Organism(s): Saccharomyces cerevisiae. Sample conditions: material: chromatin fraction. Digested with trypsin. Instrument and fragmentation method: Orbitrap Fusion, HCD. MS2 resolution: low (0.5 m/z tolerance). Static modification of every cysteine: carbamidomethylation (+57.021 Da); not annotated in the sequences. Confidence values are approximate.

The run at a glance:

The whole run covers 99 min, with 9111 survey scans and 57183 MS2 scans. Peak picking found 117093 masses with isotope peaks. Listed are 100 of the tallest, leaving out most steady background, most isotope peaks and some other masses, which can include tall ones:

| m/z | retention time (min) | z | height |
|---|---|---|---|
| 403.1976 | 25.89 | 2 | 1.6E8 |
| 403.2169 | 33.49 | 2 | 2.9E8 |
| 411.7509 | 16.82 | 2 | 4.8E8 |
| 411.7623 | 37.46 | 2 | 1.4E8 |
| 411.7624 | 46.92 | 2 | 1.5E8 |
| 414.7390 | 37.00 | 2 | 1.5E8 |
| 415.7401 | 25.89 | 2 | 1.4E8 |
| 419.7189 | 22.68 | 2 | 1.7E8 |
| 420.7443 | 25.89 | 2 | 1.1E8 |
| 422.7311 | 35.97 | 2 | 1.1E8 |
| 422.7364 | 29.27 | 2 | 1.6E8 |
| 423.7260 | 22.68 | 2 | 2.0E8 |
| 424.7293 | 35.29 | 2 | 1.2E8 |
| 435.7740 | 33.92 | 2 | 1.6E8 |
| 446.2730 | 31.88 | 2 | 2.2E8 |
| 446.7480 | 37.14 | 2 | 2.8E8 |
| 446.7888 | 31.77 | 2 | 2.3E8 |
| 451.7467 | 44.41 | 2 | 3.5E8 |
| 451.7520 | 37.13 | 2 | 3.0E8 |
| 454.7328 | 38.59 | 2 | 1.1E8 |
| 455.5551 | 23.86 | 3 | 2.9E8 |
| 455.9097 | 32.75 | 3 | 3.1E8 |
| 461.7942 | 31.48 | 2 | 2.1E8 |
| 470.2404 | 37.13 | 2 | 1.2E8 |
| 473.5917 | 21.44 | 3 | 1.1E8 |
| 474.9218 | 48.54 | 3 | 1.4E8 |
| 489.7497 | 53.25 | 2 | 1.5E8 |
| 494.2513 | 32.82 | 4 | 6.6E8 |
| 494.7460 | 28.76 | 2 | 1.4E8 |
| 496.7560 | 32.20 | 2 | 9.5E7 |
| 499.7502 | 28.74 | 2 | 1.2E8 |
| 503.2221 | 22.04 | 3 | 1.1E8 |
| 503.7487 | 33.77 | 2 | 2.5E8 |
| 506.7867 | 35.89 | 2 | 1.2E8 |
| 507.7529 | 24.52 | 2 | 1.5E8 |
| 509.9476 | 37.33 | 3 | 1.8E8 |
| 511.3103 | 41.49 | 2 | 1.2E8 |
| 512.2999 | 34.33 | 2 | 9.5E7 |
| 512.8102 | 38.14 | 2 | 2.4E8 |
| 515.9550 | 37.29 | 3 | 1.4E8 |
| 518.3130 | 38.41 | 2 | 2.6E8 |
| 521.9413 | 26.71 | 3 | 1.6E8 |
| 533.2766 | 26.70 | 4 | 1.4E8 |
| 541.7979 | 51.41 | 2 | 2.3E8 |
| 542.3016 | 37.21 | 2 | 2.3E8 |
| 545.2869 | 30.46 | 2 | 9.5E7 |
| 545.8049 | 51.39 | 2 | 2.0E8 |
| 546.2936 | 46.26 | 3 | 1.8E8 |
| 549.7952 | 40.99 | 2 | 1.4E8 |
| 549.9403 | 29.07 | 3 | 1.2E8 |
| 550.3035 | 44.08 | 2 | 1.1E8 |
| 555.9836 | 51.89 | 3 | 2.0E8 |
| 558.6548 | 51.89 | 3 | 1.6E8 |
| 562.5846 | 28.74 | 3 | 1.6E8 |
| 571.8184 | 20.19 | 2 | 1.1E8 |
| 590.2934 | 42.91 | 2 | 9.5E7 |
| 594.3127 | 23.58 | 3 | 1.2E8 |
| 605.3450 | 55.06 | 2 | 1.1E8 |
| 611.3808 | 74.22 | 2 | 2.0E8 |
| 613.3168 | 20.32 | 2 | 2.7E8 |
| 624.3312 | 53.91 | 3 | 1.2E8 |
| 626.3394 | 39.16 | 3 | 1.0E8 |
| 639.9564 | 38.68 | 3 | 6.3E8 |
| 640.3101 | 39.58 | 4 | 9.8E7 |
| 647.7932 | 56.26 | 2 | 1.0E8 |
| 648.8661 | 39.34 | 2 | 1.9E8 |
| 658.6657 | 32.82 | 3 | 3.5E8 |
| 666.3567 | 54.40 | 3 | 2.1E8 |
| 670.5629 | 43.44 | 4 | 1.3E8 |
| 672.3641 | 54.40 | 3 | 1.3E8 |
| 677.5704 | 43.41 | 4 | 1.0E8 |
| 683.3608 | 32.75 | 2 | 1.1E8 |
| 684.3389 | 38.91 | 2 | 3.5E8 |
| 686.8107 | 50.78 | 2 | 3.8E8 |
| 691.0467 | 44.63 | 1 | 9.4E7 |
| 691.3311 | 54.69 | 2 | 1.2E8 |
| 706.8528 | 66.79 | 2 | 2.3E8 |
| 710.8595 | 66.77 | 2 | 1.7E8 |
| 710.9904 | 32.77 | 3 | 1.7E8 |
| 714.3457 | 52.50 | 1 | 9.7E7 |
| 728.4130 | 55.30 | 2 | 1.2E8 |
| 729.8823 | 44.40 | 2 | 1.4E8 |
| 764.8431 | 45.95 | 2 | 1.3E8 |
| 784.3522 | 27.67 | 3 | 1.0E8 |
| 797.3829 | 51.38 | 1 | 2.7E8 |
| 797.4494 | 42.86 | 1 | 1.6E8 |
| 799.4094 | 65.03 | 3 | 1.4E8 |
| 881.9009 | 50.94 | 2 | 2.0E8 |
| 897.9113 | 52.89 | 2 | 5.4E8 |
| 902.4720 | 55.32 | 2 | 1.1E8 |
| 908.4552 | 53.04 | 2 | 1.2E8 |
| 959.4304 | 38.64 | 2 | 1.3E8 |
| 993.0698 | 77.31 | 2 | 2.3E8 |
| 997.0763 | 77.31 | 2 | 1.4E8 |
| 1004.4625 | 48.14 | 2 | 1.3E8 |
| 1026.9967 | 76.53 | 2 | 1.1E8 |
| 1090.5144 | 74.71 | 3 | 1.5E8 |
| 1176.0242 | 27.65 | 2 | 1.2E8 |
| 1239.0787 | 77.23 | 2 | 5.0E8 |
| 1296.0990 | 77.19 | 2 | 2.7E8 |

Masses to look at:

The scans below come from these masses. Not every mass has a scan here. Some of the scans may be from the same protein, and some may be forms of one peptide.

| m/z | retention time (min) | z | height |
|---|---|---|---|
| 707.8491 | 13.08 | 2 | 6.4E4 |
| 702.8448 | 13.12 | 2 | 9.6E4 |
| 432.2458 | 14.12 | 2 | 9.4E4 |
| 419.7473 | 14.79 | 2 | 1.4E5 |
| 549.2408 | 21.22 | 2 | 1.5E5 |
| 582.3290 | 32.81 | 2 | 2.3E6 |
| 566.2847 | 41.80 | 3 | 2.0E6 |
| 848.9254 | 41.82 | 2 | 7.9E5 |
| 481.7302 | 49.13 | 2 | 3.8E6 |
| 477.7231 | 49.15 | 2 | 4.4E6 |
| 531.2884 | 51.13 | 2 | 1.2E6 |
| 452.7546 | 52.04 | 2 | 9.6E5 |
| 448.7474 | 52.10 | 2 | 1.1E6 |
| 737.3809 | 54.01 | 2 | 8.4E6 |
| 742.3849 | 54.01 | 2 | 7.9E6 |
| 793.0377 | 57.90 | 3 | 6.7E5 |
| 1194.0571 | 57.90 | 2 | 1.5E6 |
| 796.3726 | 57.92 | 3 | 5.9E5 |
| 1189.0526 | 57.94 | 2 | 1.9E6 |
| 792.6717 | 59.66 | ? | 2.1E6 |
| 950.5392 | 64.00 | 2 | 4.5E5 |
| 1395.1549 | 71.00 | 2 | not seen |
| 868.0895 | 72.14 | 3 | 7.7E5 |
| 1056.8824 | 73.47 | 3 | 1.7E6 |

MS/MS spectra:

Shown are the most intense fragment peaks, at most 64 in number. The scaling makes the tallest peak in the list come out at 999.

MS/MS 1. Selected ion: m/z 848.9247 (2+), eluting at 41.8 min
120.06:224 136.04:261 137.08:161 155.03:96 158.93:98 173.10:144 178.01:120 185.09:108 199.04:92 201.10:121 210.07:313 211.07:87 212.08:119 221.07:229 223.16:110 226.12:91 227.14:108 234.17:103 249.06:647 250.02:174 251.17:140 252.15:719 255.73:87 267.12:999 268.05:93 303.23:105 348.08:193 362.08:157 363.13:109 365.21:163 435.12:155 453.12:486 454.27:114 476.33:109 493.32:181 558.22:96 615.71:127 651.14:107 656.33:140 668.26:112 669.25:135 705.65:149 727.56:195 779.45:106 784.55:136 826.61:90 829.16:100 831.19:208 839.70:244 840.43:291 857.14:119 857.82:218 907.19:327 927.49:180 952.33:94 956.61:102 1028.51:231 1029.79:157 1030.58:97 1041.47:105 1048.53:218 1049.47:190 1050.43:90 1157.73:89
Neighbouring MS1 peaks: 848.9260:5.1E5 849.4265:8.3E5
Top hit: EHWSETTVAYQLPK[Label:13C(6)15N(2)] (confidence 99%)
Assignments:
120.06 224 unknown
136.04 261 imm. Y
137.08 161 unknown
155.03 96 y1
158.93 98 imm. W
173.10 144 unknown
178.01 120 unknown
185.09 108 unknown
199.04 92 unknown
201.10 121 unknown
210.07 313 unknown
211.07 87 unknown
212.08 119 unknown
221.07 229 unknown
223.16 110 unknown
226.12 91 unknown
227.14 108 unknown
234.17 103 y2-H2O
249.06 647 b2-H2O
250.02 174 unknown
251.17 140 unknown
252.15 719 y2
255.73 87 unknown
267.12 999 b2
268.05 93 unknown
303.23 105 unknown
348.08 193 unknown
362.08 157 unknown
363.13 109 unknown
365.21 163 y3
435.12 155 b3-H2O
453.12 486 b3
454.27 114 b3 isotope
476.33 109 unknown
493.32 181 y4
558.22 96 unknown
615.71 127 unknown
651.14 107 b5-H2O
656.33 140 y5
668.26 112 unknown
669.25 135 b5
705.65 149 unknown
727.56 195 unknown
779.45 106 unknown
784.55 136 y13++
826.61 90 unknown
829.16 100 unknown
831.19 208 unknown
839.70 244 unknown
840.43 291 unknown
857.14 119 unknown
857.82 218 unknown
907.19 327 unknown
927.49 180 y8
952.33 94 b8-H2O
956.61 102 unknown
1028.51 231 y9
1029.79 157 unknown
1030.58 97 unknown
1041.47 105 b9
1048.53 218 unknown
1049.47 190 unknown
1050.43 90 unknown
1157.73 89 y10

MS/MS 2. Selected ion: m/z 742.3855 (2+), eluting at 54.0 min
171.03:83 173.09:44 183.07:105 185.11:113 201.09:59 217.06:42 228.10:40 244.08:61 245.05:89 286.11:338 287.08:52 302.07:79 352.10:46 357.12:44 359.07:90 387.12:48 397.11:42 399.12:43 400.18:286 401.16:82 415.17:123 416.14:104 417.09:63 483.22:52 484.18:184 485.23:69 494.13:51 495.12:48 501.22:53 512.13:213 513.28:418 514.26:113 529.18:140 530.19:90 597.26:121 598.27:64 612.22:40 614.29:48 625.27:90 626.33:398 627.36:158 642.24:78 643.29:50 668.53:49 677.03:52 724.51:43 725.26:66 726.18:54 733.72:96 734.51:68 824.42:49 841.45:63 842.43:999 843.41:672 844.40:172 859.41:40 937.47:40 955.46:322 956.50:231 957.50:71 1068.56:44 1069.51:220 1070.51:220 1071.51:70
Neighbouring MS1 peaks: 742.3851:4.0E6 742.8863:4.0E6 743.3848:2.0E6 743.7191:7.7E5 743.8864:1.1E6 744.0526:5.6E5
Top hit: IGDENLTDIINTR[Label:13C(6)15N(4)] (confidence 99%)
Assignments:
171.03 83 b2
173.09 44 unknown
183.07 105 unknown
185.11 113 y1
201.09 59 unknown
217.06 42 unknown
228.10 40 unknown
244.08 61 unknown
245.05 89 unknown
286.11 338 y2 or b3
287.08 52 unknown
302.07 79 unknown
352.10 46 unknown
357.12 44 unknown
359.07 90 unknown
387.12 48 a4
397.11 42 b4-H2O
399.12 43 unknown
400.18 286 y3
401.16 82 y3 isotope
415.17 123 b4
416.14 104 unknown
417.09 63 unknown
483.22 52 unknown
484.18 184 unknown
485.23 69 unknown
494.13 51 unknown
495.12 48 unknown
501.22 53 a5
512.13 213 b5-NH3
513.28 418 y4
514.26 113 y4 isotope
529.18 140 b5
530.19 90 unknown
597.26 121 unknown
598.27 64 unknown
612.22 40 unknown
614.29 48 a6
625.27 90 b6-NH3
626.33 398 y5
627.36 158 y5 isotope
642.24 78 b6
643.29 50 unknown
668.53 49 unknown
677.03 52 unknown
724.51 43 unknown
725.26 66 b7-H2O
726.18 54 unknown
733.72 96 unknown
734.51 68 unknown
824.42 49 y7-H2O
841.45 63 b8-NH3
842.43 999 y7
843.41 672 y7 isotope
844.40 172 unknown
859.41 40 unknown
937.47 40 y8-H2O
955.46 322 y8
956.50 231 y8 isotope
957.50 71 unknown
1068.56 44 unknown
1069.51 220 y9
1070.51 220 unknown
1071.51 70 unknown

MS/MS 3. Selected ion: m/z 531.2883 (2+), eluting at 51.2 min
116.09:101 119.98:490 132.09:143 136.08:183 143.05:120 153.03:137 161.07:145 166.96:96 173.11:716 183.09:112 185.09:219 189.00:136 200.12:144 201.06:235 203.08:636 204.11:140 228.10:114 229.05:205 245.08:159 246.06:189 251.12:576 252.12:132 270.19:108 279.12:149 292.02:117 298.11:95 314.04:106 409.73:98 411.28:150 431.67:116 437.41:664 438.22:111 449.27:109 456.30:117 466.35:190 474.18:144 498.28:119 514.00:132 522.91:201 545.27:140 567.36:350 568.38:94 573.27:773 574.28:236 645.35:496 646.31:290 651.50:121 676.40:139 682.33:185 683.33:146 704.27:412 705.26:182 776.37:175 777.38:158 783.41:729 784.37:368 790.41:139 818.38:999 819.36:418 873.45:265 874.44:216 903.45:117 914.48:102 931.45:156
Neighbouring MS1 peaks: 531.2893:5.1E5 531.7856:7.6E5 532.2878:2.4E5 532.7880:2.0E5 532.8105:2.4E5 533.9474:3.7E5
Top hit: FMTDGVLLR[Label:13C(6)15N(4)] (confidence 99%)
Assignments:
116.09 101 unknown
119.98 490 unknown
132.09 143 unknown
136.08 183 unknown
143.05 120 unknown
153.03 137 unknown
161.07 145 unknown
166.96 96 unknown
173.11 716 unknown
183.09 112 unknown
185.09 219 y1
189.00 136 unknown
200.12 144 unknown
201.06 235 unknown
203.08 636 unknown
204.11 140 unknown
228.10 114 unknown
229.05 205 unknown
245.08 159 unknown
246.06 189 unknown
251.12 576 a2
252.12 132 unknown
270.19 108 unknown
279.12 149 b2
292.02 117 unknown
298.11 95 y2
314.04 106 unknown
409.73 98 unknown
411.28 150 y3
431.67 116 unknown
437.41 664 unknown
438.22 111 unknown
449.27 109 unknown
456.30 117 unknown
466.35 190 unknown
474.18 144 unknown
498.28 119 unknown
514.00 132 unknown
522.91 201 unknown
545.27 140 unknown
567.36 350 y5
568.38 94 y5 isotope
573.27 773 unknown
574.28 236 unknown
645.35 496 unknown
646.31 290 unknown
651.50 121 unknown
676.40 139 unknown
682.33 185 y6
683.33 146 unknown
704.27 412 unknown
705.26 182 unknown
776.37 175 unknown
777.38 158 unknown
783.41 729 y7
784.37 368 y7 isotope
790.41 139 unknown
818.38 999 unknown
819.36 418 unknown
873.45 265 unknown
874.44 216 unknown
903.45 117 unknown
914.48 102 y8
931.45 156 unknown

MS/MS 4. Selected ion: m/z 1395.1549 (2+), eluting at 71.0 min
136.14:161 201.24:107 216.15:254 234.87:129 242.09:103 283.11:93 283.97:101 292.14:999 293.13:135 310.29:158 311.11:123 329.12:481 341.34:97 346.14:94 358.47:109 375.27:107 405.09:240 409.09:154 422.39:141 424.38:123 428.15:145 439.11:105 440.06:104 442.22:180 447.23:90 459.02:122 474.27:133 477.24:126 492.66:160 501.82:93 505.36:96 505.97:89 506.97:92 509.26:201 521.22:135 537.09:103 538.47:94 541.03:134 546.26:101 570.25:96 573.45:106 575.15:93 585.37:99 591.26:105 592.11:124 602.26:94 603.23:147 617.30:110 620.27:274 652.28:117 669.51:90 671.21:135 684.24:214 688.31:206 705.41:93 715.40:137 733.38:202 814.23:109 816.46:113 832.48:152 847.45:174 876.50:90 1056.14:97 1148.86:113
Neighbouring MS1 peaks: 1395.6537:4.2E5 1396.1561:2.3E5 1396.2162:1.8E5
Top hit: YQLSQIVTEDPYNEDFYFQVYK (confidence 99%)
Assignments:
136.14 161 unknown
201.24 107 unknown
216.15 254 unknown
234.87 129 unknown
242.09 103 unknown
283.11 93 unknown
283.97 101 unknown
292.14 999 b2
293.13 135 unknown
310.29 158 y2
311.11 123 unknown
329.12 481 unknown
341.34 97 unknown
346.14 94 unknown
358.47 109 unknown
375.27 107 unknown
405.09 240 b3
409.09 154 y3
422.39 141 unknown
424.38 123 unknown
428.15 145 unknown
439.11 105 unknown
440.06 104 unknown
442.22 180 unknown
447.23 90 unknown
459.02 122 unknown
474.27 133 b4-H2O
477.24 126 unknown
492.66 160 unknown
501.82 93 unknown
505.36 96 unknown
505.97 89 unknown
506.97 92 unknown
509.26 201 unknown
521.22 135 unknown
537.09 103 unknown
538.47 94 unknown
541.03 134 unknown
546.26 101 unknown
570.25 96 unknown
573.45 106 unknown
575.15 93 unknown
585.37 99 unknown
591.26 105 unknown
592.11 124 unknown
602.26 94 b5-H2O
603.23 147 b5-NH3
617.30 110 unknown
620.27 274 b5
652.28 117 unknown
669.51 90 unknown
671.21 135 unknown
684.24 214 y5
688.31 206 unknown
705.41 93 a6
715.40 137 b6-H2O
733.38 202 b6
814.23 109 unknown
816.46 113 unknown
832.48 152 b7
847.45 174 y6
876.50 90 unknown
1056.14 97 unknown
1148.86 113 unknown

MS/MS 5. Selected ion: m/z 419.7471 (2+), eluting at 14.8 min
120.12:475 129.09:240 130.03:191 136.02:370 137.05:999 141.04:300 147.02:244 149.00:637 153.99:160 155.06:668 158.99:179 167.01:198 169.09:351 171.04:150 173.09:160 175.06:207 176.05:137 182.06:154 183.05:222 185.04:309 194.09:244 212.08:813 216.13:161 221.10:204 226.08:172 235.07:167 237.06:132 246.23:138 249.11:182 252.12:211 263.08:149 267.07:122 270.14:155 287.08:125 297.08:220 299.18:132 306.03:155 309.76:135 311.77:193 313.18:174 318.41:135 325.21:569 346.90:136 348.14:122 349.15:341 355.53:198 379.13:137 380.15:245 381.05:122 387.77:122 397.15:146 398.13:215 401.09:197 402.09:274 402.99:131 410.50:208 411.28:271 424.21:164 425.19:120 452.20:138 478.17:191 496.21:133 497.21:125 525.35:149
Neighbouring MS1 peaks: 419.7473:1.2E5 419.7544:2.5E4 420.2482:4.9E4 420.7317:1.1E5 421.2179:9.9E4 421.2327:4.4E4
Top hit: QANTVLGK[Label:13C(6)15N(2)] (confidence 99%)
Assignments:
120.12 475 unknown
129.09 240 unknown
130.03 191 unknown
136.02 370 unknown
137.05 999 y1-H2O
141.04 300 unknown
147.02 244 unknown
149.00 637 unknown
153.99 160 unknown
155.06 668 y1
158.99 179 unknown
167.01 198 unknown
169.09 351 unknown
171.04 150 unknown
173.09 160 unknown
175.06 207 unknown
176.05 137 unknown
182.06 154 b2-H2O
183.05 222 b2-NH3
185.04 309 unknown
194.09 244 unknown
212.08 813 y2
216.13 161 unknown
221.10 204 unknown
226.08 172 unknown
235.07 167 unknown
237.06 132 unknown
246.23 138 unknown
249.11 182 unknown
252.12 211 unknown
263.08 149 unknown
267.07 122 unknown
270.14 155 unknown
287.08 125 unknown
297.08 220 b3-NH3
299.18 132 unknown
306.03 155 unknown
309.76 135 unknown
311.77 193 unknown
313.18 174 unknown
318.41 135 unknown
325.21 569 y3
346.90 136 unknown
348.14 122 unknown
349.15 341 unknown
355.53 198 unknown
379.13 137 unknown
380.15 245 unknown
381.05 122 unknown
387.77 122 unknown
397.15 146 b4-H2O
398.13 215 unknown
401.09 197 unknown
402.09 274 unknown
402.99 131 unknown
410.50 208 unknown
411.28 271 unknown
424.21 164 y4
425.19 120 unknown
452.20 138 unknown
478.17 191 unknown
496.21 133 b5-H2O
497.21 125 unknown
525.35 149 y5

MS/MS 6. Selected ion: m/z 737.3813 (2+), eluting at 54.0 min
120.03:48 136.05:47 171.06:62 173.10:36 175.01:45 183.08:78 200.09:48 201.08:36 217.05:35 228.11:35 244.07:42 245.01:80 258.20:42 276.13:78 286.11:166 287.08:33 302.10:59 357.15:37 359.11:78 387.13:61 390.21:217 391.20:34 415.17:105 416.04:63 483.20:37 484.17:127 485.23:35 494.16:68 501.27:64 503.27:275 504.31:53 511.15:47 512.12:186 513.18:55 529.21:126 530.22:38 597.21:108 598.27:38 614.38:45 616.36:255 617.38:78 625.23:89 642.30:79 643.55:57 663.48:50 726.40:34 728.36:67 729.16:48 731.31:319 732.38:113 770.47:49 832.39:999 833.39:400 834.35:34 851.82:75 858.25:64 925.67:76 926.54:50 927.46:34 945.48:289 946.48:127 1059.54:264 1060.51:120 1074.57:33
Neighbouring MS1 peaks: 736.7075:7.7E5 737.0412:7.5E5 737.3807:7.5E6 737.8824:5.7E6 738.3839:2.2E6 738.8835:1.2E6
Relative to scan 2, the neutral mass is about 10.01 Da lighter. Recurring here: scan 2's b2, b4, b5 and b6. Shifted by that mass: scan 2's y1 to 175.01, y3 to 390.21, y4 to 503.27, y5 to 616.36, y7 to 832.39.
Top hit: IGDENLTDIINTR (confidence 99%)
Assignments:
120.03 48 unknown
136.05 47 unknown
171.06 62 b2
173.10 36 unknown
175.01 45 y1
183.08 78 unknown
200.09 48 unknown
201.08 36 unknown
217.05 35 unknown
228.11 35 unknown
244.07 42 unknown
245.01 80 unknown
258.20 42 unknown
276.13 78 y2
286.11 166 b3
287.08 33 unknown
302.10 59 unknown
357.15 37 unknown
359.11 78 unknown
387.13 61 a4
390.21 217 y3
391.20 34 y3 isotope
415.17 105 b4
416.04 63 unknown
483.20 37 unknown
484.17 127 unknown
485.23 35 unknown
494.16 68 unknown
501.27 64 a5
503.27 275 y4
504.31 53 y4 isotope
511.15 47 b5-H2O
512.12 186 b5-NH3
513.18 55 b5-NH3 isotope
529.21 126 b5
530.22 38 unknown
597.21 108 unknown
598.27 38 unknown
614.38 45 unknown
616.36 255 y5
617.38 78 y5 isotope
625.23 89 b6-NH3
642.30 79 b6
643.55 57 unknown
663.48 50 unknown
726.40 34 b7-NH3
728.36 67 parent-H2O++
729.16 48 unknown
731.31 319 y6
732.38 113 y6 isotope
770.47 49 unknown
832.39 999 y7
833.39 400 y7 isotope
834.35 34 unknown
851.82 75 unknown
858.25 64 b8
925.67 76 unknown
926.54 50 unknown
927.46 34 unknown
945.48 289 y8
946.48 127 y8 isotope
1059.54 264 y9
1060.51 120 y9 isotope
1074.57 33 unknown

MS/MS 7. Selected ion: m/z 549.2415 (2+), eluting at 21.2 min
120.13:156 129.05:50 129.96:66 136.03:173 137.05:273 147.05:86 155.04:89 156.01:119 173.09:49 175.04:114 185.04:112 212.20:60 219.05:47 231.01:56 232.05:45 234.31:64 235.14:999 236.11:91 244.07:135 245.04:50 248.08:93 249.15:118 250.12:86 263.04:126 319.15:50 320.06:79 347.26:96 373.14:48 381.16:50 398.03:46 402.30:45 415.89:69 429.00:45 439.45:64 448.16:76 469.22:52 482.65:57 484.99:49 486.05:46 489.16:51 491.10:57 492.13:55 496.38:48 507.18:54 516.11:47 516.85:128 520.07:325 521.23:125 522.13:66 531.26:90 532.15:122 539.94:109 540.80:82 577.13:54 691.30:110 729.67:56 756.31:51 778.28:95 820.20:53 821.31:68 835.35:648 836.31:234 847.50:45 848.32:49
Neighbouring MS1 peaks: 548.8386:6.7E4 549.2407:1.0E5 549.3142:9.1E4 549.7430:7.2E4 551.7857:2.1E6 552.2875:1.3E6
Top hit: DFGSNEEATK (confidence 99%)
Assignments:
120.13 156 imm. F
129.05 50 y1-H2O
129.96 66 y1-NH3
136.03 173 unknown
137.05 273 unknown
147.05 86 y1
155.04 89 unknown
156.01 119 unknown
173.09 49 unknown
175.04 114 unknown
185.04 112 unknown
212.20 60 unknown
219.05 47 unknown
231.01 56 y2-NH3
232.05 45 unknown
234.31 64 unknown
235.14 999 a2
236.11 91 unknown
244.07 135 unknown
245.04 50 unknown
248.08 93 y2
249.15 118 unknown
250.12 86 unknown
263.04 126 b2
319.15 50 y3
320.06 79 b3
347.26 96 unknown
373.14 48 unknown
381.16 50 unknown
398.03 46 unknown
402.30 45 unknown
415.89 69 unknown
429.00 45 unknown
439.45 64 unknown
448.16 76 y4
469.22 52 unknown
482.65 57 unknown
484.99 49 unknown
486.05 46 unknown
489.16 51 unknown
491.10 57 unknown
492.13 55 unknown
496.38 48 unknown
507.18 54 unknown
516.11 47 unknown
516.85 128 unknown
520.07 325 unknown
521.23 125 unknown
522.13 66 unknown
531.26 90 unknown
532.15 122 unknown
539.94 109 unknown
540.80 82 unknown
577.13 54 unknown
691.30 110 y6
729.67 56 unknown
756.31 51 unknown
778.28 95 y7
820.20 53 unknown
821.31 68 unknown
835.35 648 y8
836.31 234 y8 isotope
847.50 45 unknown
848.32 49 unknown

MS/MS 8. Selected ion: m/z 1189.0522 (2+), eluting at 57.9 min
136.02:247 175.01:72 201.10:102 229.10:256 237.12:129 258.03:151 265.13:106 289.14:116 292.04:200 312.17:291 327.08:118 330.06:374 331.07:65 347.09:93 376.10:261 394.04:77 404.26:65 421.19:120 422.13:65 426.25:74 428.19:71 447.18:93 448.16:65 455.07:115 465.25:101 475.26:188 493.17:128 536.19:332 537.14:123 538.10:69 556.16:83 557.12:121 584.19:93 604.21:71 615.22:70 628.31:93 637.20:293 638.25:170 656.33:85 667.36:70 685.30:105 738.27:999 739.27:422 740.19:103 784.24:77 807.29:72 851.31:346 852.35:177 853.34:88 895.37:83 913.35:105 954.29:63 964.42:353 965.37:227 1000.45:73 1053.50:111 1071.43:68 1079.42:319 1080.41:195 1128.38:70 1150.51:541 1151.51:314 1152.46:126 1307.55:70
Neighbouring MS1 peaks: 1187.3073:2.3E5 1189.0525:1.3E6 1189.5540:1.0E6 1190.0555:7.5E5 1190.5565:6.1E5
Top hit: VETYYQESAGVADLITTCSGGR (confidence 99%)
Assignments:
136.02 247 imm. Y
175.01 72 y1
201.10 102 a2
229.10 256 b2
237.12 129 unknown
258.03 151 unknown
265.13 106 unknown
289.14 116 y3
292.04 200 unknown
312.17 291 b3-H2O
327.08 118 unknown
330.06 374 b3
331.07 65 unknown
347.09 93 unknown
376.10 261 y4
394.04 77 unknown
404.26 65 unknown
421.19 120 unknown
422.13 65 unknown
426.25 74 unknown
428.19 71 unknown
447.18 93 unknown
448.16 65 unknown
455.07 115 unknown
465.25 101 a4
475.26 188 b4-H2O
493.17 128 b4
536.19 332 y5
537.14 123 y5 isotope
538.10 69 unknown
556.16 83 unknown
557.12 121 unknown
584.19 93 unknown
604.21 71 unknown
615.22 70 unknown
628.31 93 a5
637.20 293 y6
638.25 170 unknown
656.33 85 b5
667.36 70 unknown
685.30 105 unknown
738.27 999 y7
739.27 422 y7 isotope
740.19 103 unknown
784.24 77 b6
807.29 72 unknown
851.31 346 y8
852.35 177 y8 isotope
853.34 88 unknown
895.37 83 b7-H2O
913.35 105 b7
954.29 63 unknown
964.42 353 y9
965.37 227 y9 isotope
1000.45 73 b8
1053.50 111 b9-H2O
1071.43 68 b9
1079.42 319 y10
1080.41 195 y10 isotope
1128.38 70 b10
1150.51 541 y11
1151.51 314 y11 isotope
1152.46 126 unknown
1307.55 70 unknown

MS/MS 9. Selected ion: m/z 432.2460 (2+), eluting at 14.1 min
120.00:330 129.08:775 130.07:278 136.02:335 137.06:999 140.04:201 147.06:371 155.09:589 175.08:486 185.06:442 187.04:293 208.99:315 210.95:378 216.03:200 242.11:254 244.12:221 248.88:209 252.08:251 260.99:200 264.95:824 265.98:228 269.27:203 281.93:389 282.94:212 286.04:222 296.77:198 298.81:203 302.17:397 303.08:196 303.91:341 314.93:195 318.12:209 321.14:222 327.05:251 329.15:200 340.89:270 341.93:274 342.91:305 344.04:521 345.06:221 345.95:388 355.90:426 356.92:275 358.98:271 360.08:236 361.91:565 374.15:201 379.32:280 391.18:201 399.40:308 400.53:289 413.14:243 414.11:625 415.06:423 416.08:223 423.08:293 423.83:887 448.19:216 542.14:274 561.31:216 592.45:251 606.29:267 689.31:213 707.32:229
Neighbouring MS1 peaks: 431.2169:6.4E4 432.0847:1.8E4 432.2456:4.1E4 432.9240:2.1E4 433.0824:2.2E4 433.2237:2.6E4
Top hit: RGSFLQR (confidence 60%)
Assignments:
120.00 330 imm. F
129.08 775 a1
130.07 278 unknown
136.02 335 unknown
137.06 999 unknown
140.04 201 unknown
147.06 371 unknown
155.09 589 unknown
175.08 486 y1
185.06 442 unknown
187.04 293 unknown
208.99 315 unknown
210.95 378 unknown
216.03 200 unknown
242.11 254 unknown
244.12 221 unknown
248.88 209 unknown
252.08 251 unknown
260.99 200 unknown
264.95 824 unknown
265.98 228 unknown
269.27 203 unknown
281.93 389 unknown
282.94 212 unknown
286.04 222 unknown
296.77 198 unknown
298.81 203 unknown
302.17 397 unknown
303.08 196 unknown
303.91 341 unknown
314.93 195 unknown
318.12 209 unknown
321.14 222 unknown
327.05 251 unknown
329.15 200 unknown
340.89 270 unknown
341.93 274 unknown
342.91 305 unknown
344.04 521 unknown
345.06 221 unknown
345.95 388 unknown
355.90 426 unknown
356.92 275 unknown
358.98 271 unknown
360.08 236 unknown
361.91 565 unknown
374.15 201 unknown
379.32 280 unknown
391.18 201 unknown
399.40 308 unknown
400.53 289 unknown
413.14 243 unknown
414.11 625 unknown
415.06 423 unknown
416.08 223 unknown
423.08 293 unknown
423.83 887 unknown
448.19 216 b4
542.14 274 unknown
561.31 216 b5
592.45 251 unknown
606.29 267 unknown
689.31 213 b6
707.32 229 y6

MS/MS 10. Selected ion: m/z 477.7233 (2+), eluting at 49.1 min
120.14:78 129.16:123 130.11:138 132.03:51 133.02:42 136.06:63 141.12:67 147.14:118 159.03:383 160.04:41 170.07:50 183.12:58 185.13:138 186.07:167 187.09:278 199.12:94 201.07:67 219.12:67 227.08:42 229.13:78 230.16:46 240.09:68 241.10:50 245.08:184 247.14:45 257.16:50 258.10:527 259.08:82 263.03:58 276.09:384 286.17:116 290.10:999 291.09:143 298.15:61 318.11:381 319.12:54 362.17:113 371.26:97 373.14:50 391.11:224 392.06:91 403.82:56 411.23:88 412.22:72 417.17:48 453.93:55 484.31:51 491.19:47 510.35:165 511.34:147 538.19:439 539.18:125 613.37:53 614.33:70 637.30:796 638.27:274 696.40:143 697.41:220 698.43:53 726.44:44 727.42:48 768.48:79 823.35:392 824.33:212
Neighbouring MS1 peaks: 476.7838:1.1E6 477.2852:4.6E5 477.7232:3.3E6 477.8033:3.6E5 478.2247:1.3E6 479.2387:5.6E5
Top hit: MWVFDEK (confidence 99%)
Assignments:
120.14 78 imm. F
129.16 123 unknown
130.11 138 unknown
132.03 51 unknown
133.02 42 unknown
136.06 63 unknown
141.12 67 unknown
147.14 118 y1
159.03 383 imm. W
160.04 41 unknown
170.07 50 unknown
183.12 58 unknown
185.13 138 unknown
186.07 167 unknown
187.09 278 unknown
199.12 94 unknown
201.07 67 unknown
219.12 67 unknown
227.08 42 unknown
229.13 78 unknown
230.16 46 unknown
240.09 68 unknown
241.10 50 unknown
245.08 184 unknown
247.14 45 unknown
257.16 50 unknown
258.10 527 y2-H2O
259.08 82 unknown
263.03 58 unknown
276.09 384 y2
286.17 116 unknown
290.10 999 a2
291.09 143 unknown
298.15 61 unknown
318.11 381 b2
319.12 54 unknown
362.17 113 unknown
371.26 97 unknown
373.14 50 y3-H2O
391.11 224 y3
392.06 91 unknown
403.82 56 unknown
411.23 88 unknown
412.22 72 unknown
417.17 48 b3
453.93 55 unknown
484.31 51 unknown
491.19 47 unknown
510.35 165 unknown
511.34 147 unknown
538.19 439 y4
539.18 125 y4 isotope
613.37 53 unknown
614.33 70 unknown
637.30 796 y5
638.27 274 y5 isotope
696.40 143 unknown
697.41 220 unknown
698.43 53 unknown
726.44 44 unknown
727.42 48 unknown
768.48 79 unknown
823.35 392 y6
824.33 212 y6 isotope

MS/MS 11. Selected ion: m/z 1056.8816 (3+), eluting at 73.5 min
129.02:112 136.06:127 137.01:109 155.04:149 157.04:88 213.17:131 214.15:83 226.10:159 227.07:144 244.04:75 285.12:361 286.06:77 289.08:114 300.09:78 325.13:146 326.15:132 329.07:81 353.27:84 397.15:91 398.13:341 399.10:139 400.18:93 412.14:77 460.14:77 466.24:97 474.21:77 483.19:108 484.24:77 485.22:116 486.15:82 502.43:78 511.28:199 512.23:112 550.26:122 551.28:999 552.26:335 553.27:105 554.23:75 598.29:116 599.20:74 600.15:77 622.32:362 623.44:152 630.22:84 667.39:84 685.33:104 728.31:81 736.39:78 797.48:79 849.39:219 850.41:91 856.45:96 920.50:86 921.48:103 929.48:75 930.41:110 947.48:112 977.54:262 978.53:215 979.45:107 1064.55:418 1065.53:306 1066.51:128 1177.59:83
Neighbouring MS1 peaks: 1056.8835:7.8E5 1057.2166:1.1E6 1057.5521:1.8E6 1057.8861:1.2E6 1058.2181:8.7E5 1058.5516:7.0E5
Top hit: GVQLLSSYVTDELGIQCGALSGANLAPEVAK[Label:13C(6)15N(2)] (confidence 99%)
Assignments:
129.02 112 a2
136.06 127 imm. Y
137.01 109 unknown
155.04 149 y1
157.04 88 b2
213.17 131 unknown
214.15 83 unknown
226.10 159 y2
227.07 144 unknown
244.04 75 unknown
285.12 361 b3
286.06 77 unknown
289.08 114 unknown
300.09 78 unknown
325.13 146 y3
326.15 132 unknown
329.07 81 unknown
353.27 84 unknown
397.15 91 unknown
398.13 341 b4
399.10 139 unknown
400.18 93 unknown
412.14 77 unknown
460.14 77 unknown
466.24 97 unknown
474.21 77 b9++
483.19 108 unknown
484.24 77 unknown
485.22 116 unknown
486.15 82 unknown
502.43 78 unknown
511.28 199 b5
512.23 112 unknown
550.26 122 unknown
551.28 999 y5
552.26 335 y5 isotope
553.27 105 unknown
554.23 75 unknown
598.29 116 b6
599.20 74 unknown
600.15 77 unknown
622.32 362 y6
623.44 152 y6 isotope
630.22 84 unknown
667.39 84 b7-H2O
685.33 104 b7
728.31 81 unknown
736.39 78 unknown
797.48 79 y16++
849.39 219 y8
850.41 91 y8 isotope
856.45 96 unknown
920.50 86 y9
921.48 103 unknown
929.48 75 b9-H2O
930.41 110 unknown
947.48 112 b9
977.54 262 y10
978.53 215 unknown
979.45 107 unknown
1064.55 418 y11
1065.53 306 y11 isotope
1066.51 128 unknown
1177.59 83 y12

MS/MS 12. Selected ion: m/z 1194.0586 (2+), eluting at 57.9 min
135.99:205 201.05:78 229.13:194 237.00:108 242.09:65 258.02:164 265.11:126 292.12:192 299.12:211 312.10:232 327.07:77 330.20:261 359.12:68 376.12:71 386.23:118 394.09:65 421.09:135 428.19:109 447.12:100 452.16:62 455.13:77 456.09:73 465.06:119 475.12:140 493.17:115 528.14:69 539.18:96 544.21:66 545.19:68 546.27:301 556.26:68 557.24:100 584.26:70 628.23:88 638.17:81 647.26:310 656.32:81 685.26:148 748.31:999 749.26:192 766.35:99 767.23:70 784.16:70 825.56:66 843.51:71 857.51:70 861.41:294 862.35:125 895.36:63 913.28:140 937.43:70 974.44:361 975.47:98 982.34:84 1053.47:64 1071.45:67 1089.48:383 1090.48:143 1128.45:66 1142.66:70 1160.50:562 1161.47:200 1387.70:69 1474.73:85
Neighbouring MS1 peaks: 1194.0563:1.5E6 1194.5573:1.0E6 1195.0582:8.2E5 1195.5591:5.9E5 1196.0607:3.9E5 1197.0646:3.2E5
Relative to scan 8, this peptide measures about 10.01 Da heavier. The peaks in common include that scan's b2, b3, b4, b5, b7 and b10. Moved by the same mass: scan 8's y3 to 299.12, y4 to 386.23, y5 to 546.27, y6 to 647.26, y7 to 748.31.
Top hit: VETYYQESAGVADLITTCSGGR[Label:13C(6)15N(4)] (confidence 99%)
Assignments:
135.99 205 imm. Y
201.05 78 a2
229.13 194 b2
237.00 108 unknown
242.09 65 y2
258.02 164 unknown
265.11 126 unknown
292.12 192 unknown
299.12 211 y3
312.10 232 b3-H2O
327.07 77 unknown
330.20 261 b3
359.12 68 unknown
376.12 71 unknown
386.23 118 y4
394.09 65 unknown
421.09 135 unknown
428.19 109 unknown
447.12 100 unknown
452.16 62 unknown
455.13 77 unknown
456.09 73 unknown
465.06 119 unknown
475.12 140 b4-H2O
493.17 115 b4
528.14 69 y5-H2O
539.18 96 unknown
544.21 66 unknown
545.19 68 unknown
546.27 301 y5
556.26 68 unknown
557.24 100 unknown
584.26 70 unknown
628.23 88 a5
638.17 81 b5-H2O
647.26 310 y6
656.32 81 b5
685.26 148 unknown
748.31 999 y7
749.26 192 y7 isotope
766.35 99 b6-H2O
767.23 70 unknown
784.16 70 unknown
825.56 66 unknown
843.51 71 y8-H2O
857.51 70 y17-H2O++
861.41 294 y8
862.35 125 y8 isotope
895.36 63 b7-H2O
913.28 140 b7
937.43 70 unknown
974.44 361 y9
975.47 98 y9 isotope
982.34 84 b8-H2O
1053.47 64 b9-H2O
1071.45 67 unknown
1089.48 383 y10
1090.48 143 y10 isotope
1128.45 66 b10
1142.66 70 y11-H2O
1160.50 562 y11
1161.47 200 y11 isotope
1387.70 69 y14
1474.73 85 y15

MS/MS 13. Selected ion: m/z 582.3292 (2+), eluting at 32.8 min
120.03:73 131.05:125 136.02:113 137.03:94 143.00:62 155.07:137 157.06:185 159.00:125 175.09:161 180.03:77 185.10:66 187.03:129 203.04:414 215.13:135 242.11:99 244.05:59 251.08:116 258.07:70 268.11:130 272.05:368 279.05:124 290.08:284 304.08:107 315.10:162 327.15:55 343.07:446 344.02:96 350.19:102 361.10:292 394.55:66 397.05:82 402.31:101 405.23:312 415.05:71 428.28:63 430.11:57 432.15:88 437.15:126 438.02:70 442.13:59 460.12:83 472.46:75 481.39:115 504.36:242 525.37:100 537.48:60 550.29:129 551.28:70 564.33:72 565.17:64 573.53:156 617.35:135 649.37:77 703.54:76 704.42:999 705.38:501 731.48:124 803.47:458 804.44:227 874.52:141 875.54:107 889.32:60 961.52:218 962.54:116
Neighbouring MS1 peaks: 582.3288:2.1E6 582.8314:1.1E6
Top hit: SDSAVSIVHLK[Label:13C(6)15N(2)] (confidence 99%)
Assignments:
120.03 73 unknown
131.05 125 unknown
136.02 113 unknown
137.03 94 unknown
143.00 62 unknown
155.07 137 y1
157.06 185 unknown
159.00 125 unknown
175.09 161 a2
180.03 77 unknown
185.10 66 b2-H2O
187.03 129 unknown
203.04 414 b2
215.13 135 unknown
242.11 99 unknown
244.05 59 unknown
251.08 116 unknown
258.07 70 unknown
268.11 130 y2
272.05 368 b3-H2O
279.05 124 unknown
290.08 284 b3
304.08 107 unknown
315.10 162 unknown
327.15 55 unknown
343.07 446 b4-H2O
344.02 96 unknown
350.19 102 unknown
361.10 292 b4
394.55 66 unknown
397.05 82 unknown
402.31 101 y7++
405.23 312 y3
415.05 71 unknown
428.28 63 unknown
430.11 57 unknown
432.15 88 a5
437.15 126 unknown
438.02 70 unknown
442.13 59 b5-H2O
460.12 83 b5
472.46 75 unknown
481.39 115 y9++
504.36 242 y4
525.37 100 unknown
537.48 60 unknown
550.29 129 unknown
551.28 70 unknown
564.33 72 unknown
565.17 64 unknown
573.53 156 parent-H2O++
617.35 135 y5
649.37 77 unknown
703.54 76 unknown
704.42 999 y6
705.38 501 y6 isotope
731.48 124 unknown
803.47 458 y7
804.44 227 y7 isotope
874.52 141 y8
875.54 107 unknown
889.32 60 unknown
961.52 218 y9
962.54 116 y9 isotope

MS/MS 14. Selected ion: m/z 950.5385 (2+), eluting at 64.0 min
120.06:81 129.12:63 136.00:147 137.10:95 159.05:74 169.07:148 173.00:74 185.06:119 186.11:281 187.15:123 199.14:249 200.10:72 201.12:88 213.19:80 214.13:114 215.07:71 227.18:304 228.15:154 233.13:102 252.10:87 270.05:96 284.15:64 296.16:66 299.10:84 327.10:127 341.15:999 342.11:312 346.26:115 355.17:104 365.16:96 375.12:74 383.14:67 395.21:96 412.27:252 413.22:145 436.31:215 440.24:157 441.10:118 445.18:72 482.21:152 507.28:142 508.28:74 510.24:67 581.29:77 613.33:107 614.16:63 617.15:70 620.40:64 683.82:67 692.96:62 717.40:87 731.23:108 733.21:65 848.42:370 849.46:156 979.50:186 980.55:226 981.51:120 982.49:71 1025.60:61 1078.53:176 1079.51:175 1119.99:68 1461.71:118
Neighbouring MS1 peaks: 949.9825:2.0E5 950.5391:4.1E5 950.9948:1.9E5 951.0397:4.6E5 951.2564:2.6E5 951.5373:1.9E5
Top hit: LLNVPATIVMPEDAPALK[Label:13C(6)15N(2)] (confidence 90%)
Assignments:
120.06 81 unknown
129.12 63 unknown
136.00 147 unknown
137.10 95 unknown
159.05 74 unknown
169.07 148 unknown
173.00 74 unknown
185.06 119 unknown
186.11 281 unknown
187.15 123 unknown
199.14 249 a2
200.10 72 unknown
201.12 88 unknown
213.19 80 unknown
214.13 114 unknown
215.07 71 unknown
227.18 304 b2
228.15 154 unknown
233.13 102 unknown
252.10 87 unknown
270.05 96 unknown
284.15 64 unknown
296.16 66 unknown
299.10 84 unknown
327.10 127 unknown
341.15 999 b3
342.11 312 unknown
346.26 115 unknown
355.17 104 unknown
365.16 96 unknown
375.12 74 unknown
383.14 67 unknown
395.21 96 unknown
412.27 252 a4
413.22 145 unknown
436.31 215 y4
440.24 157 b4
441.10 118 unknown
445.18 72 unknown
482.21 152 unknown
507.28 142 y5
508.28 74 unknown
510.24 67 unknown
581.29 77 unknown
613.33 107 unknown
614.16 63 unknown
617.15 70 unknown
620.40 64 unknown
683.82 67 unknown
692.96 62 unknown
717.40 87 unknown
731.23 108 unknown
733.21 65 unknown
848.42 370 y8
849.46 156 y8 isotope
979.50 186 y9
980.55 226 unknown
981.51 120 unknown
982.49 71 unknown
1025.60 61 unknown
1078.53 176 y10
1079.51 175 unknown
1119.99 68 unknown
1461.71 118 unknown

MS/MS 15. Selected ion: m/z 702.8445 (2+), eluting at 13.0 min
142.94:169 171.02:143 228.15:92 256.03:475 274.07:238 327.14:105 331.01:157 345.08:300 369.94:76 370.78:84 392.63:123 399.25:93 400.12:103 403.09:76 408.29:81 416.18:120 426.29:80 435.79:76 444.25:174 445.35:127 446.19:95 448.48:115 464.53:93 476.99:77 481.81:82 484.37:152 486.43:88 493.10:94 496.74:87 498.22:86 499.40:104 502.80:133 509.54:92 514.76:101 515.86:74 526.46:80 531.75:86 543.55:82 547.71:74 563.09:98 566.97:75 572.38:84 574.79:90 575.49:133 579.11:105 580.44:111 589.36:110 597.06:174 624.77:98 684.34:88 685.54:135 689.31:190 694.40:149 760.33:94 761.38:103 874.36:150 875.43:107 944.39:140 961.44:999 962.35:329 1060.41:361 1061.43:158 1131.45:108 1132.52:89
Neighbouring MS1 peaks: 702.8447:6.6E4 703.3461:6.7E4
Top hit: SSVAVSNANNSQAR (confidence 99%)
Assignments:
142.94 169 unknown
171.02 143 unknown
228.15 92 y2-H2O
256.03 475 b3-H2O
274.07 238 b3
327.14 105 b4-H2O
331.01 157 unknown
345.08 300 b4
369.94 76 unknown
370.78 84 unknown
392.63 123 unknown
399.25 93 unknown
400.12 103 unknown
403.09 76 unknown
408.29 81 unknown
416.18 120 a5
426.29 80 unknown
435.79 76 unknown
444.25 174 b5
445.35 127 unknown
446.19 95 unknown
448.48 115 unknown
464.53 93 unknown
476.99 77 unknown
481.81 82 unknown
484.37 152 unknown
486.43 88 unknown
493.10 94 unknown
496.74 87 unknown
498.22 86 unknown
499.40 104 unknown
502.80 133 unknown
509.54 92 unknown
514.76 101 unknown
515.86 74 unknown
526.46 80 unknown
531.75 86 unknown
543.55 82 unknown
547.71 74 unknown
563.09 98 unknown
566.97 75 unknown
572.38 84 unknown
574.79 90 unknown
575.49 133 unknown
579.11 105 unknown
580.44 111 unknown
589.36 110 unknown
597.06 174 unknown
624.77 98 unknown
684.34 88 unknown
685.54 135 unknown
689.31 190 y6
694.40 149 unknown
760.33 94 y7
761.38 103 unknown
874.36 150 y8
875.43 107 y8 isotope
944.39 140 b10
961.44 999 y9
962.35 329 y9 isotope
1060.41 361 y10
1061.43 158 y10 isotope
1131.45 108 y11
1132.52 89 y11 isotope

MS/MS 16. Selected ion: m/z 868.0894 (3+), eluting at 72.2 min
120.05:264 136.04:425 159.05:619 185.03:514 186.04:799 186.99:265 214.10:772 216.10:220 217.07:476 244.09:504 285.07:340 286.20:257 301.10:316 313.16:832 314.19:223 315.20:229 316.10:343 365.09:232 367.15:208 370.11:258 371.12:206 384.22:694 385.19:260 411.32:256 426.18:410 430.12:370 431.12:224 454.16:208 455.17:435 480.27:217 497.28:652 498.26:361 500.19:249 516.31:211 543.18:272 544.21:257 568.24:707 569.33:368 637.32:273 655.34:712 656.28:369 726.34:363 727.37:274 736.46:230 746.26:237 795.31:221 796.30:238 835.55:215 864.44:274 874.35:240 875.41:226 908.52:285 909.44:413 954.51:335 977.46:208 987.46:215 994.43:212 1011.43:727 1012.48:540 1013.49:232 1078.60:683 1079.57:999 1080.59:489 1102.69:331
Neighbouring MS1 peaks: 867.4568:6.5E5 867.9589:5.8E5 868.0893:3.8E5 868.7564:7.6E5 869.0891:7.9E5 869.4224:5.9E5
Top hit: NVVALACGFVEGMGWGNNASAAIQR[Label:13C(6)15N(4)] (confidence 99%)
Assignments:
120.05 264 imm. F
136.04 425 unknown
159.05 619 imm. W
185.03 514 y1
186.04 799 a2
186.99 265 unknown
214.10 772 b2
216.10 220 unknown
217.07 476 unknown
244.09 504 unknown
285.07 340 a3
286.20 257 unknown
301.10 316 unknown
313.16 832 y2 or b3
314.19 223 unknown
315.20 229 unknown
316.10 343 unknown
365.09 232 unknown
367.15 208 b4-NH3
370.11 258 unknown
371.12 206 unknown
384.22 694 b4
385.19 260 b4 isotope
411.32 256 unknown
426.18 410 y3
430.12 370 unknown
431.12 224 unknown
454.16 208 unknown
455.17 435 unknown
480.27 217 b5-NH3 or y4-NH3
497.28 652 y4 or b5
498.26 361 unknown
500.19 249 unknown
516.31 211 b10++
543.18 272 unknown
544.21 257 unknown
568.24 707 y5 or b6
569.33 368 unknown
637.32 273 y6-H2O
655.34 712 y6
656.28 369 y6 isotope
726.34 363 y7
727.37 274 unknown
736.46 230 unknown
746.26 237 unknown
795.31 221 unknown
796.30 238 b15++
835.55 215 unknown
864.44 274 unknown
874.35 240 unknown
875.41 226 unknown
908.52 285 unknown
909.44 413 y17++
954.51 335 y9
977.46 208 unknown
987.46 215 unknown
994.43 212 y10-NH3
1011.43 727 y10
1012.48 540 y10 isotope
1013.49 232 unknown
1078.60 683 unknown
1079.57 999 unknown
1080.59 489 unknown
1102.69 331 unknown

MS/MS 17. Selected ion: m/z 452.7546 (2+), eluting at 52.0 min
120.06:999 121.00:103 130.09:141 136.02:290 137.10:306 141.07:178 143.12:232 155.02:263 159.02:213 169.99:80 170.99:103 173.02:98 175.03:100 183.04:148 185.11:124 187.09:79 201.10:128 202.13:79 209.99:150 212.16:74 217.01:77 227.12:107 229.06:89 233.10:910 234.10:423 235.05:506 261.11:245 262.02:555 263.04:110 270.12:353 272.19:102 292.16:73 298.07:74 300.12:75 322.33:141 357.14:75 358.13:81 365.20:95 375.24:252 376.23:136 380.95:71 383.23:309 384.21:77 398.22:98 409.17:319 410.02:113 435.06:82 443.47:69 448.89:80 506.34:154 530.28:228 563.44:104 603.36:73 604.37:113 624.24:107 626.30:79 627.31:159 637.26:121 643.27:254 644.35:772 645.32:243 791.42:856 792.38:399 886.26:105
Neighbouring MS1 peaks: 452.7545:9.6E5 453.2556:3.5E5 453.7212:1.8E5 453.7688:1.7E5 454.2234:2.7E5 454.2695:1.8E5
Top hit: IFNFLDK[Label:13C(6)15N(2)] (confidence 99%)
Assignments:
120.06 999 imm. F
121.00 103 unknown
130.09 141 unknown
136.02 290 unknown
137.10 306 y1-H2O
141.07 178 unknown
143.12 232 unknown
155.02 263 y1
159.02 213 unknown
169.99 80 unknown
170.99 103 unknown
173.02 98 unknown
175.03 100 unknown
183.04 148 unknown
185.11 124 unknown
187.09 79 unknown
201.10 128 unknown
202.13 79 unknown
209.99 150 unknown
212.16 74 unknown
217.01 77 unknown
227.12 107 unknown
229.06 89 unknown
233.10 910 a2
234.10 423 unknown
235.05 506 unknown
261.11 245 b2
262.02 555 unknown
263.04 110 unknown
270.12 353 y2
272.19 102 unknown
292.16 73 unknown
298.07 74 unknown
300.12 75 unknown
322.33 141 unknown
357.14 75 b3-H2O
358.13 81 b3-NH3
365.20 95 y3-H2O
375.24 252 b3
376.23 136 unknown
380.95 71 unknown
383.23 309 y3
384.21 77 y3 isotope
398.22 98 unknown
409.17 319 unknown
410.02 113 unknown
435.06 82 unknown
443.47 69 unknown
448.89 80 unknown
506.34 154 unknown
530.28 228 y4
563.44 104 unknown
603.36 73 unknown
604.37 113 unknown
624.24 107 unknown
626.30 79 y5-H2O
627.31 159 y5-NH3
637.26 121 unknown
643.27 254 unknown
644.35 772 y5
645.32 243 y5 isotope
791.42 856 y6
792.38 399 y6 isotope
886.26 105 unknown

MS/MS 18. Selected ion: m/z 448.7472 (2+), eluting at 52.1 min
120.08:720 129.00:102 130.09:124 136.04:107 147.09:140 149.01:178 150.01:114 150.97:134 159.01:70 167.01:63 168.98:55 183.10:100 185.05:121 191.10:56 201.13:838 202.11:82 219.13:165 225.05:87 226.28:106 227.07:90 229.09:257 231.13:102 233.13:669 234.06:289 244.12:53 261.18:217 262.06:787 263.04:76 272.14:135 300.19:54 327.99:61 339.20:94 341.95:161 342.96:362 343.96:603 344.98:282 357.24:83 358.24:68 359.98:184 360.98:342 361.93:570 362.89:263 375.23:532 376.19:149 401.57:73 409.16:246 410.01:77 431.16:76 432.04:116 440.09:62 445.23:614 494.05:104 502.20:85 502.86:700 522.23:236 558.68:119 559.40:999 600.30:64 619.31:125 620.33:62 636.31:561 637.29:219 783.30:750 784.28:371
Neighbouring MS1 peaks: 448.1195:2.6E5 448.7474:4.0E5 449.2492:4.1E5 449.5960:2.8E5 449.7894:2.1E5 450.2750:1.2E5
Against scan 17, this peptide measures about 8.01 Da lighter. Shared peaks include scan 17's b2. Moved by the same mass: scan 17's y1 to 147.09, y2 to 262.06, y3 to 375.23, y5 to 636.31, y6 to 783.30.
Top hit: IFNFLDK (confidence 99%)
Assignments:
120.08 720 imm. F
129.00 102 y1-H2O
130.09 124 y1-NH3
136.04 107 unknown
147.09 140 y1
149.01 178 unknown
150.01 114 unknown
150.97 134 unknown
159.01 70 unknown
167.01 63 unknown
168.98 55 unknown
183.10 100 unknown
185.05 121 unknown
191.10 56 unknown
201.13 838 unknown
202.11 82 unknown
219.13 165 unknown
225.05 87 unknown
226.28 106 unknown
227.07 90 unknown
229.09 257 unknown
231.13 102 unknown
233.13 669 a2
234.06 289 unknown
244.12 53 unknown
261.18 217 b2
262.06 787 y2
263.04 76 unknown
272.14 135 unknown
300.19 54 unknown
327.99 61 unknown
339.20 94 unknown
341.95 161 unknown
342.96 362 unknown
343.96 603 unknown
344.98 282 unknown
357.24 83 b3-H2O or y3-H2O
358.24 68 unknown
359.98 184 unknown
360.98 342 unknown
361.93 570 unknown
362.89 263 unknown
375.23 532 y3
376.19 149 y3 isotope
401.57 73 unknown
409.16 246 unknown
410.01 77 unknown
431.16 76 unknown
432.04 116 unknown
440.09 62 unknown
445.23 614 unknown
494.05 104 unknown
502.20 85 unknown
502.86 700 unknown
522.23 236 y4 or b4
558.68 119 unknown
559.40 999 unknown
600.30 64 unknown
619.31 125 y5-NH3
620.33 62 y5-NH3 isotope
636.31 561 y5
637.29 219 y5 isotope
783.30 750 y6
784.28 371 y6 isotope

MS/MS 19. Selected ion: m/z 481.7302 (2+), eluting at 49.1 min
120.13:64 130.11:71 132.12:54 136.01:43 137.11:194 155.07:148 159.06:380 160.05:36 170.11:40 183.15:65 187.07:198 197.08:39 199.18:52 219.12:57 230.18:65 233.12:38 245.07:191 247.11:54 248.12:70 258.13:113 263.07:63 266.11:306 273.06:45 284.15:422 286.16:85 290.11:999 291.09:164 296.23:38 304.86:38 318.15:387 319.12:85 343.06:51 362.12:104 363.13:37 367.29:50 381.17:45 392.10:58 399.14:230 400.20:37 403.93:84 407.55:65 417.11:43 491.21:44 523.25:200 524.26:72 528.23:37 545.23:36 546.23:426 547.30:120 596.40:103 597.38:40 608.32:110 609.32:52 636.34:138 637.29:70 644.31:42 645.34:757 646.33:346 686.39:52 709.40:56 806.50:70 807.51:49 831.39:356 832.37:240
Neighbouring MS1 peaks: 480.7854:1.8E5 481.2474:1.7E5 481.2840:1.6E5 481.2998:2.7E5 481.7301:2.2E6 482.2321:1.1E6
Relative to scan 10, this peptide measures about 8.01 Da heavier. Shared peaks include scan 10's b2 and b3. Shifted by that mass: scan 10's y1 to 155.07, y2 to 284.15, y4 to 546.23, y5 to 645.34, y6 to 831.39.
Top hit: MWVFDEK[Label:13C(6)15N(2)] (confidence 99%)
Assignments:
120.13 64 imm. F
130.11 71 unknown
132.12 54 unknown
136.01 43 unknown
137.11 194 y1-H2O
155.07 148 y1
159.06 380 imm. W
160.05 36 unknown
170.11 40 unknown
183.15 65 unknown
187.07 198 unknown
197.08 39 unknown
199.18 52 unknown
219.12 57 unknown
230.18 65 unknown
233.12 38 unknown
245.07 191 unknown
247.11 54 unknown
248.12 70 unknown
258.13 113 unknown
263.07 63 unknown
266.11 306 y2-H2O
273.06 45 unknown
284.15 422 y2
286.16 85 unknown
290.11 999 a2
291.09 164 unknown
296.23 38 unknown
304.86 38 unknown
318.15 387 b2
319.12 85 unknown
343.06 51 unknown
362.12 104 unknown
363.13 37 unknown
367.29 50 unknown
381.17 45 y3-H2O
392.10 58 unknown
399.14 230 y3 or b3-H2O
400.20 37 unknown
403.93 84 unknown
407.55 65 unknown
417.11 43 b3
491.21 44 unknown
523.25 200 unknown
524.26 72 unknown
528.23 37 y4-H2O
545.23 36 unknown
546.23 426 y4
547.30 120 y4 isotope
596.40 103 unknown
597.38 40 unknown
608.32 110 unknown
609.32 52 unknown
636.34 138 unknown
637.29 70 unknown
644.31 42 unknown
645.34 757 y5
646.33 346 y5 isotope
686.39 52 unknown
709.40 56 unknown
806.50 70 unknown
807.51 49 unknown
831.39 356 y6
832.37 240 y6 isotope

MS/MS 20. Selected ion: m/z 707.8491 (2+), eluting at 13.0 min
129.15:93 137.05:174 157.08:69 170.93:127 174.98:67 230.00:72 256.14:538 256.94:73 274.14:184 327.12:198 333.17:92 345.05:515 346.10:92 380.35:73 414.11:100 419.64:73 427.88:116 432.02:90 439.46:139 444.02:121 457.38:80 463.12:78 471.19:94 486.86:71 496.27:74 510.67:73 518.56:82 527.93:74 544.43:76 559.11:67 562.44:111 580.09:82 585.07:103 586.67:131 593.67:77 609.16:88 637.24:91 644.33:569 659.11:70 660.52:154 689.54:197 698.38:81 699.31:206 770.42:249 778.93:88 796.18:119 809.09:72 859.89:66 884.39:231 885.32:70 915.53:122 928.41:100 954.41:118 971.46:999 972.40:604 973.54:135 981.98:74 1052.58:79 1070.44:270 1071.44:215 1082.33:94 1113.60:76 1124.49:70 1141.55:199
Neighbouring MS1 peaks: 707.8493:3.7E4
Compared with scan 15, this peptide measures about 10.01 Da heavier. The peaks in common include scan 15's b3 and b4. Moved by the same mass: scan 15's y7 to 770.42, y8 to 884.39, y9 to 971.46, y10 to 1070.44, y11 to 1141.55.
Top hit: SSVAVSNANNSQAR[Label:13C(6)15N(4)] (confidence 99%)
Assignments:
129.15 93 unknown
137.05 174 unknown
157.08 69 b2-H2O
170.93 127 unknown
174.98 67 b2
230.00 72 unknown
256.14 538 y2
256.94 73 unknown
274.14 184 b3
327.12 198 b4-H2O
333.17 92 unknown
345.05 515 b4
346.10 92 unknown
380.35 73 unknown
414.11 100 unknown
419.64 73 unknown
427.88 116 unknown
432.02 90 unknown
439.46 139 unknown
444.02 121 unknown
457.38 80 unknown
463.12 78 unknown
471.19 94 y4
486.86 71 unknown
496.27 74 unknown
510.67 73 unknown
518.56 82 unknown
527.93 74 unknown
544.43 76 unknown
559.11 67 unknown
562.44 111 y11-H2O++
580.09 82 unknown
585.07 103 unknown
586.67 131 unknown
593.67 77 unknown
609.16 88 unknown
637.24 91 unknown
644.33 569 unknown
659.11 70 unknown
660.52 154 unknown
689.54 197 unknown
698.38 81 b8-H2O
699.31 206 unknown
770.42 249 y7
778.93 88 unknown
796.18 119 unknown
809.09 72 unknown
859.89 66 unknown
884.39 231 y8
885.32 70 y8 isotope
915.53 122 unknown
928.41 100 unknown
954.41 118 y9-NH3
971.46 999 y9
972.40 604 y9 isotope
973.54 135 unknown
981.98 74 unknown
1052.58 79 y10-H2O
1070.44 270 y10
1071.44 215 y10 isotope
1082.33 94 unknown
1113.60 76 unknown
1124.49 70 y11-NH3
1141.55 199 y11

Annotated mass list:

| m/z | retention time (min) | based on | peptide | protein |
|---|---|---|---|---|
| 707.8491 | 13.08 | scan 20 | SSVAVSNANNSQAR[Label:13C(6)15N(4)] | TAF10 |
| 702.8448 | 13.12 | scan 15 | SSVAVSNANNSQAR | TAF10 |
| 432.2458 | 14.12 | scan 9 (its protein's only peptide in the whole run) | RGSFLQR (uncertain) | ATG2, if the peptide is right (rests on one peptide) |
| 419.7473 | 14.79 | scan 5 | QANTVLGK[Label:13C(6)15N(2)] | PAT1 |
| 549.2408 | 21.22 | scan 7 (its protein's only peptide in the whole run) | DFGSNEEATK | SPP1 (rests on one peptide) |
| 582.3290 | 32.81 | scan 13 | SDSAVSIVHLK[Label:13C(6)15N(2)] | GPD2 |
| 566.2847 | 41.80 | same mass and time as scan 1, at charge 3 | EHWSETTVAYQLPK[Label:13C(6)15N(2)] | GPD2 |
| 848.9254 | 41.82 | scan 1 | EHWSETTVAYQLPK[Label:13C(6)15N(2)] | GPD2 |
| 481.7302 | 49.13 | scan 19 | MWVFDEK[Label:13C(6)15N(2)] | GPD2 |
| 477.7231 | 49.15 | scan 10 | MWVFDEK | GPD2 |
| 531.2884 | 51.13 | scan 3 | FMTDGVLLR[Label:13C(6)15N(4)] | ECM16 |
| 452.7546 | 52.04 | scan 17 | IFNFLDK[Label:13C(6)15N(2)] | PAT1 |
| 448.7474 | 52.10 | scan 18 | IFNFLDK | PAT1 |
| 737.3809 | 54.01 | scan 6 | IGDENLTDIINTR | GPD2 |
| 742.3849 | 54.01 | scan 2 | IGDENLTDIINTR[Label:13C(6)15N(4)] | GPD2 |
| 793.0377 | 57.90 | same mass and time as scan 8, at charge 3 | VETYYQESAGVADLITTCSGGR | GPD2 |
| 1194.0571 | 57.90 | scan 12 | VETYYQESAGVADLITTCSGGR[Label:13C(6)15N(4)] | GPD2 |
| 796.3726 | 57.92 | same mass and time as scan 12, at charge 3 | VETYYQESAGVADLITTCSGGR[Label:13C(6)15N(4)] | GPD2 |
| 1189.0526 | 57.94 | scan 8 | VETYYQESAGVADLITTCSGGR | GPD2 |
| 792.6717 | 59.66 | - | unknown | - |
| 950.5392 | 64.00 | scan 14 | LLNVPATIVMPEDAPALK[Label:13C(6)15N(2)] | SRY1 |
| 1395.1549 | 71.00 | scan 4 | YQLSQIVTEDPYNEDFYFQVYK | PAT1 |
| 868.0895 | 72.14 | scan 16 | NVVALACGFVEGMGWGNNASAAIQR[Label:13C(6)15N(4)] | GPD2 |
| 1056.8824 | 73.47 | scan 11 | GVQLLSSYVTDELGIQCGALSGANLAPEVAK[Label:13C(6)15N(2)] | GPD2 |

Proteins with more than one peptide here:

- Scans 1, 2, 6, 8, 10, 11, 12, 13, 16 and 19: 7 peptides of Glycerol-3-phosphate dehydrogenase [NAD(+)] 2, mitochondrial (GPD2, P41911). These scans cover residues 70-80, 119-138, 209-253, 295-319 and 338-359 of its 440 residues.
- Scans 4, 5, 17 and 18: 3 peptides of Deadenylation-dependent mRNA-decapping factor PAT1 (PAT1, P25644). These scans cover residues 290-311, 387-394 and 539-545 of its 796 residues.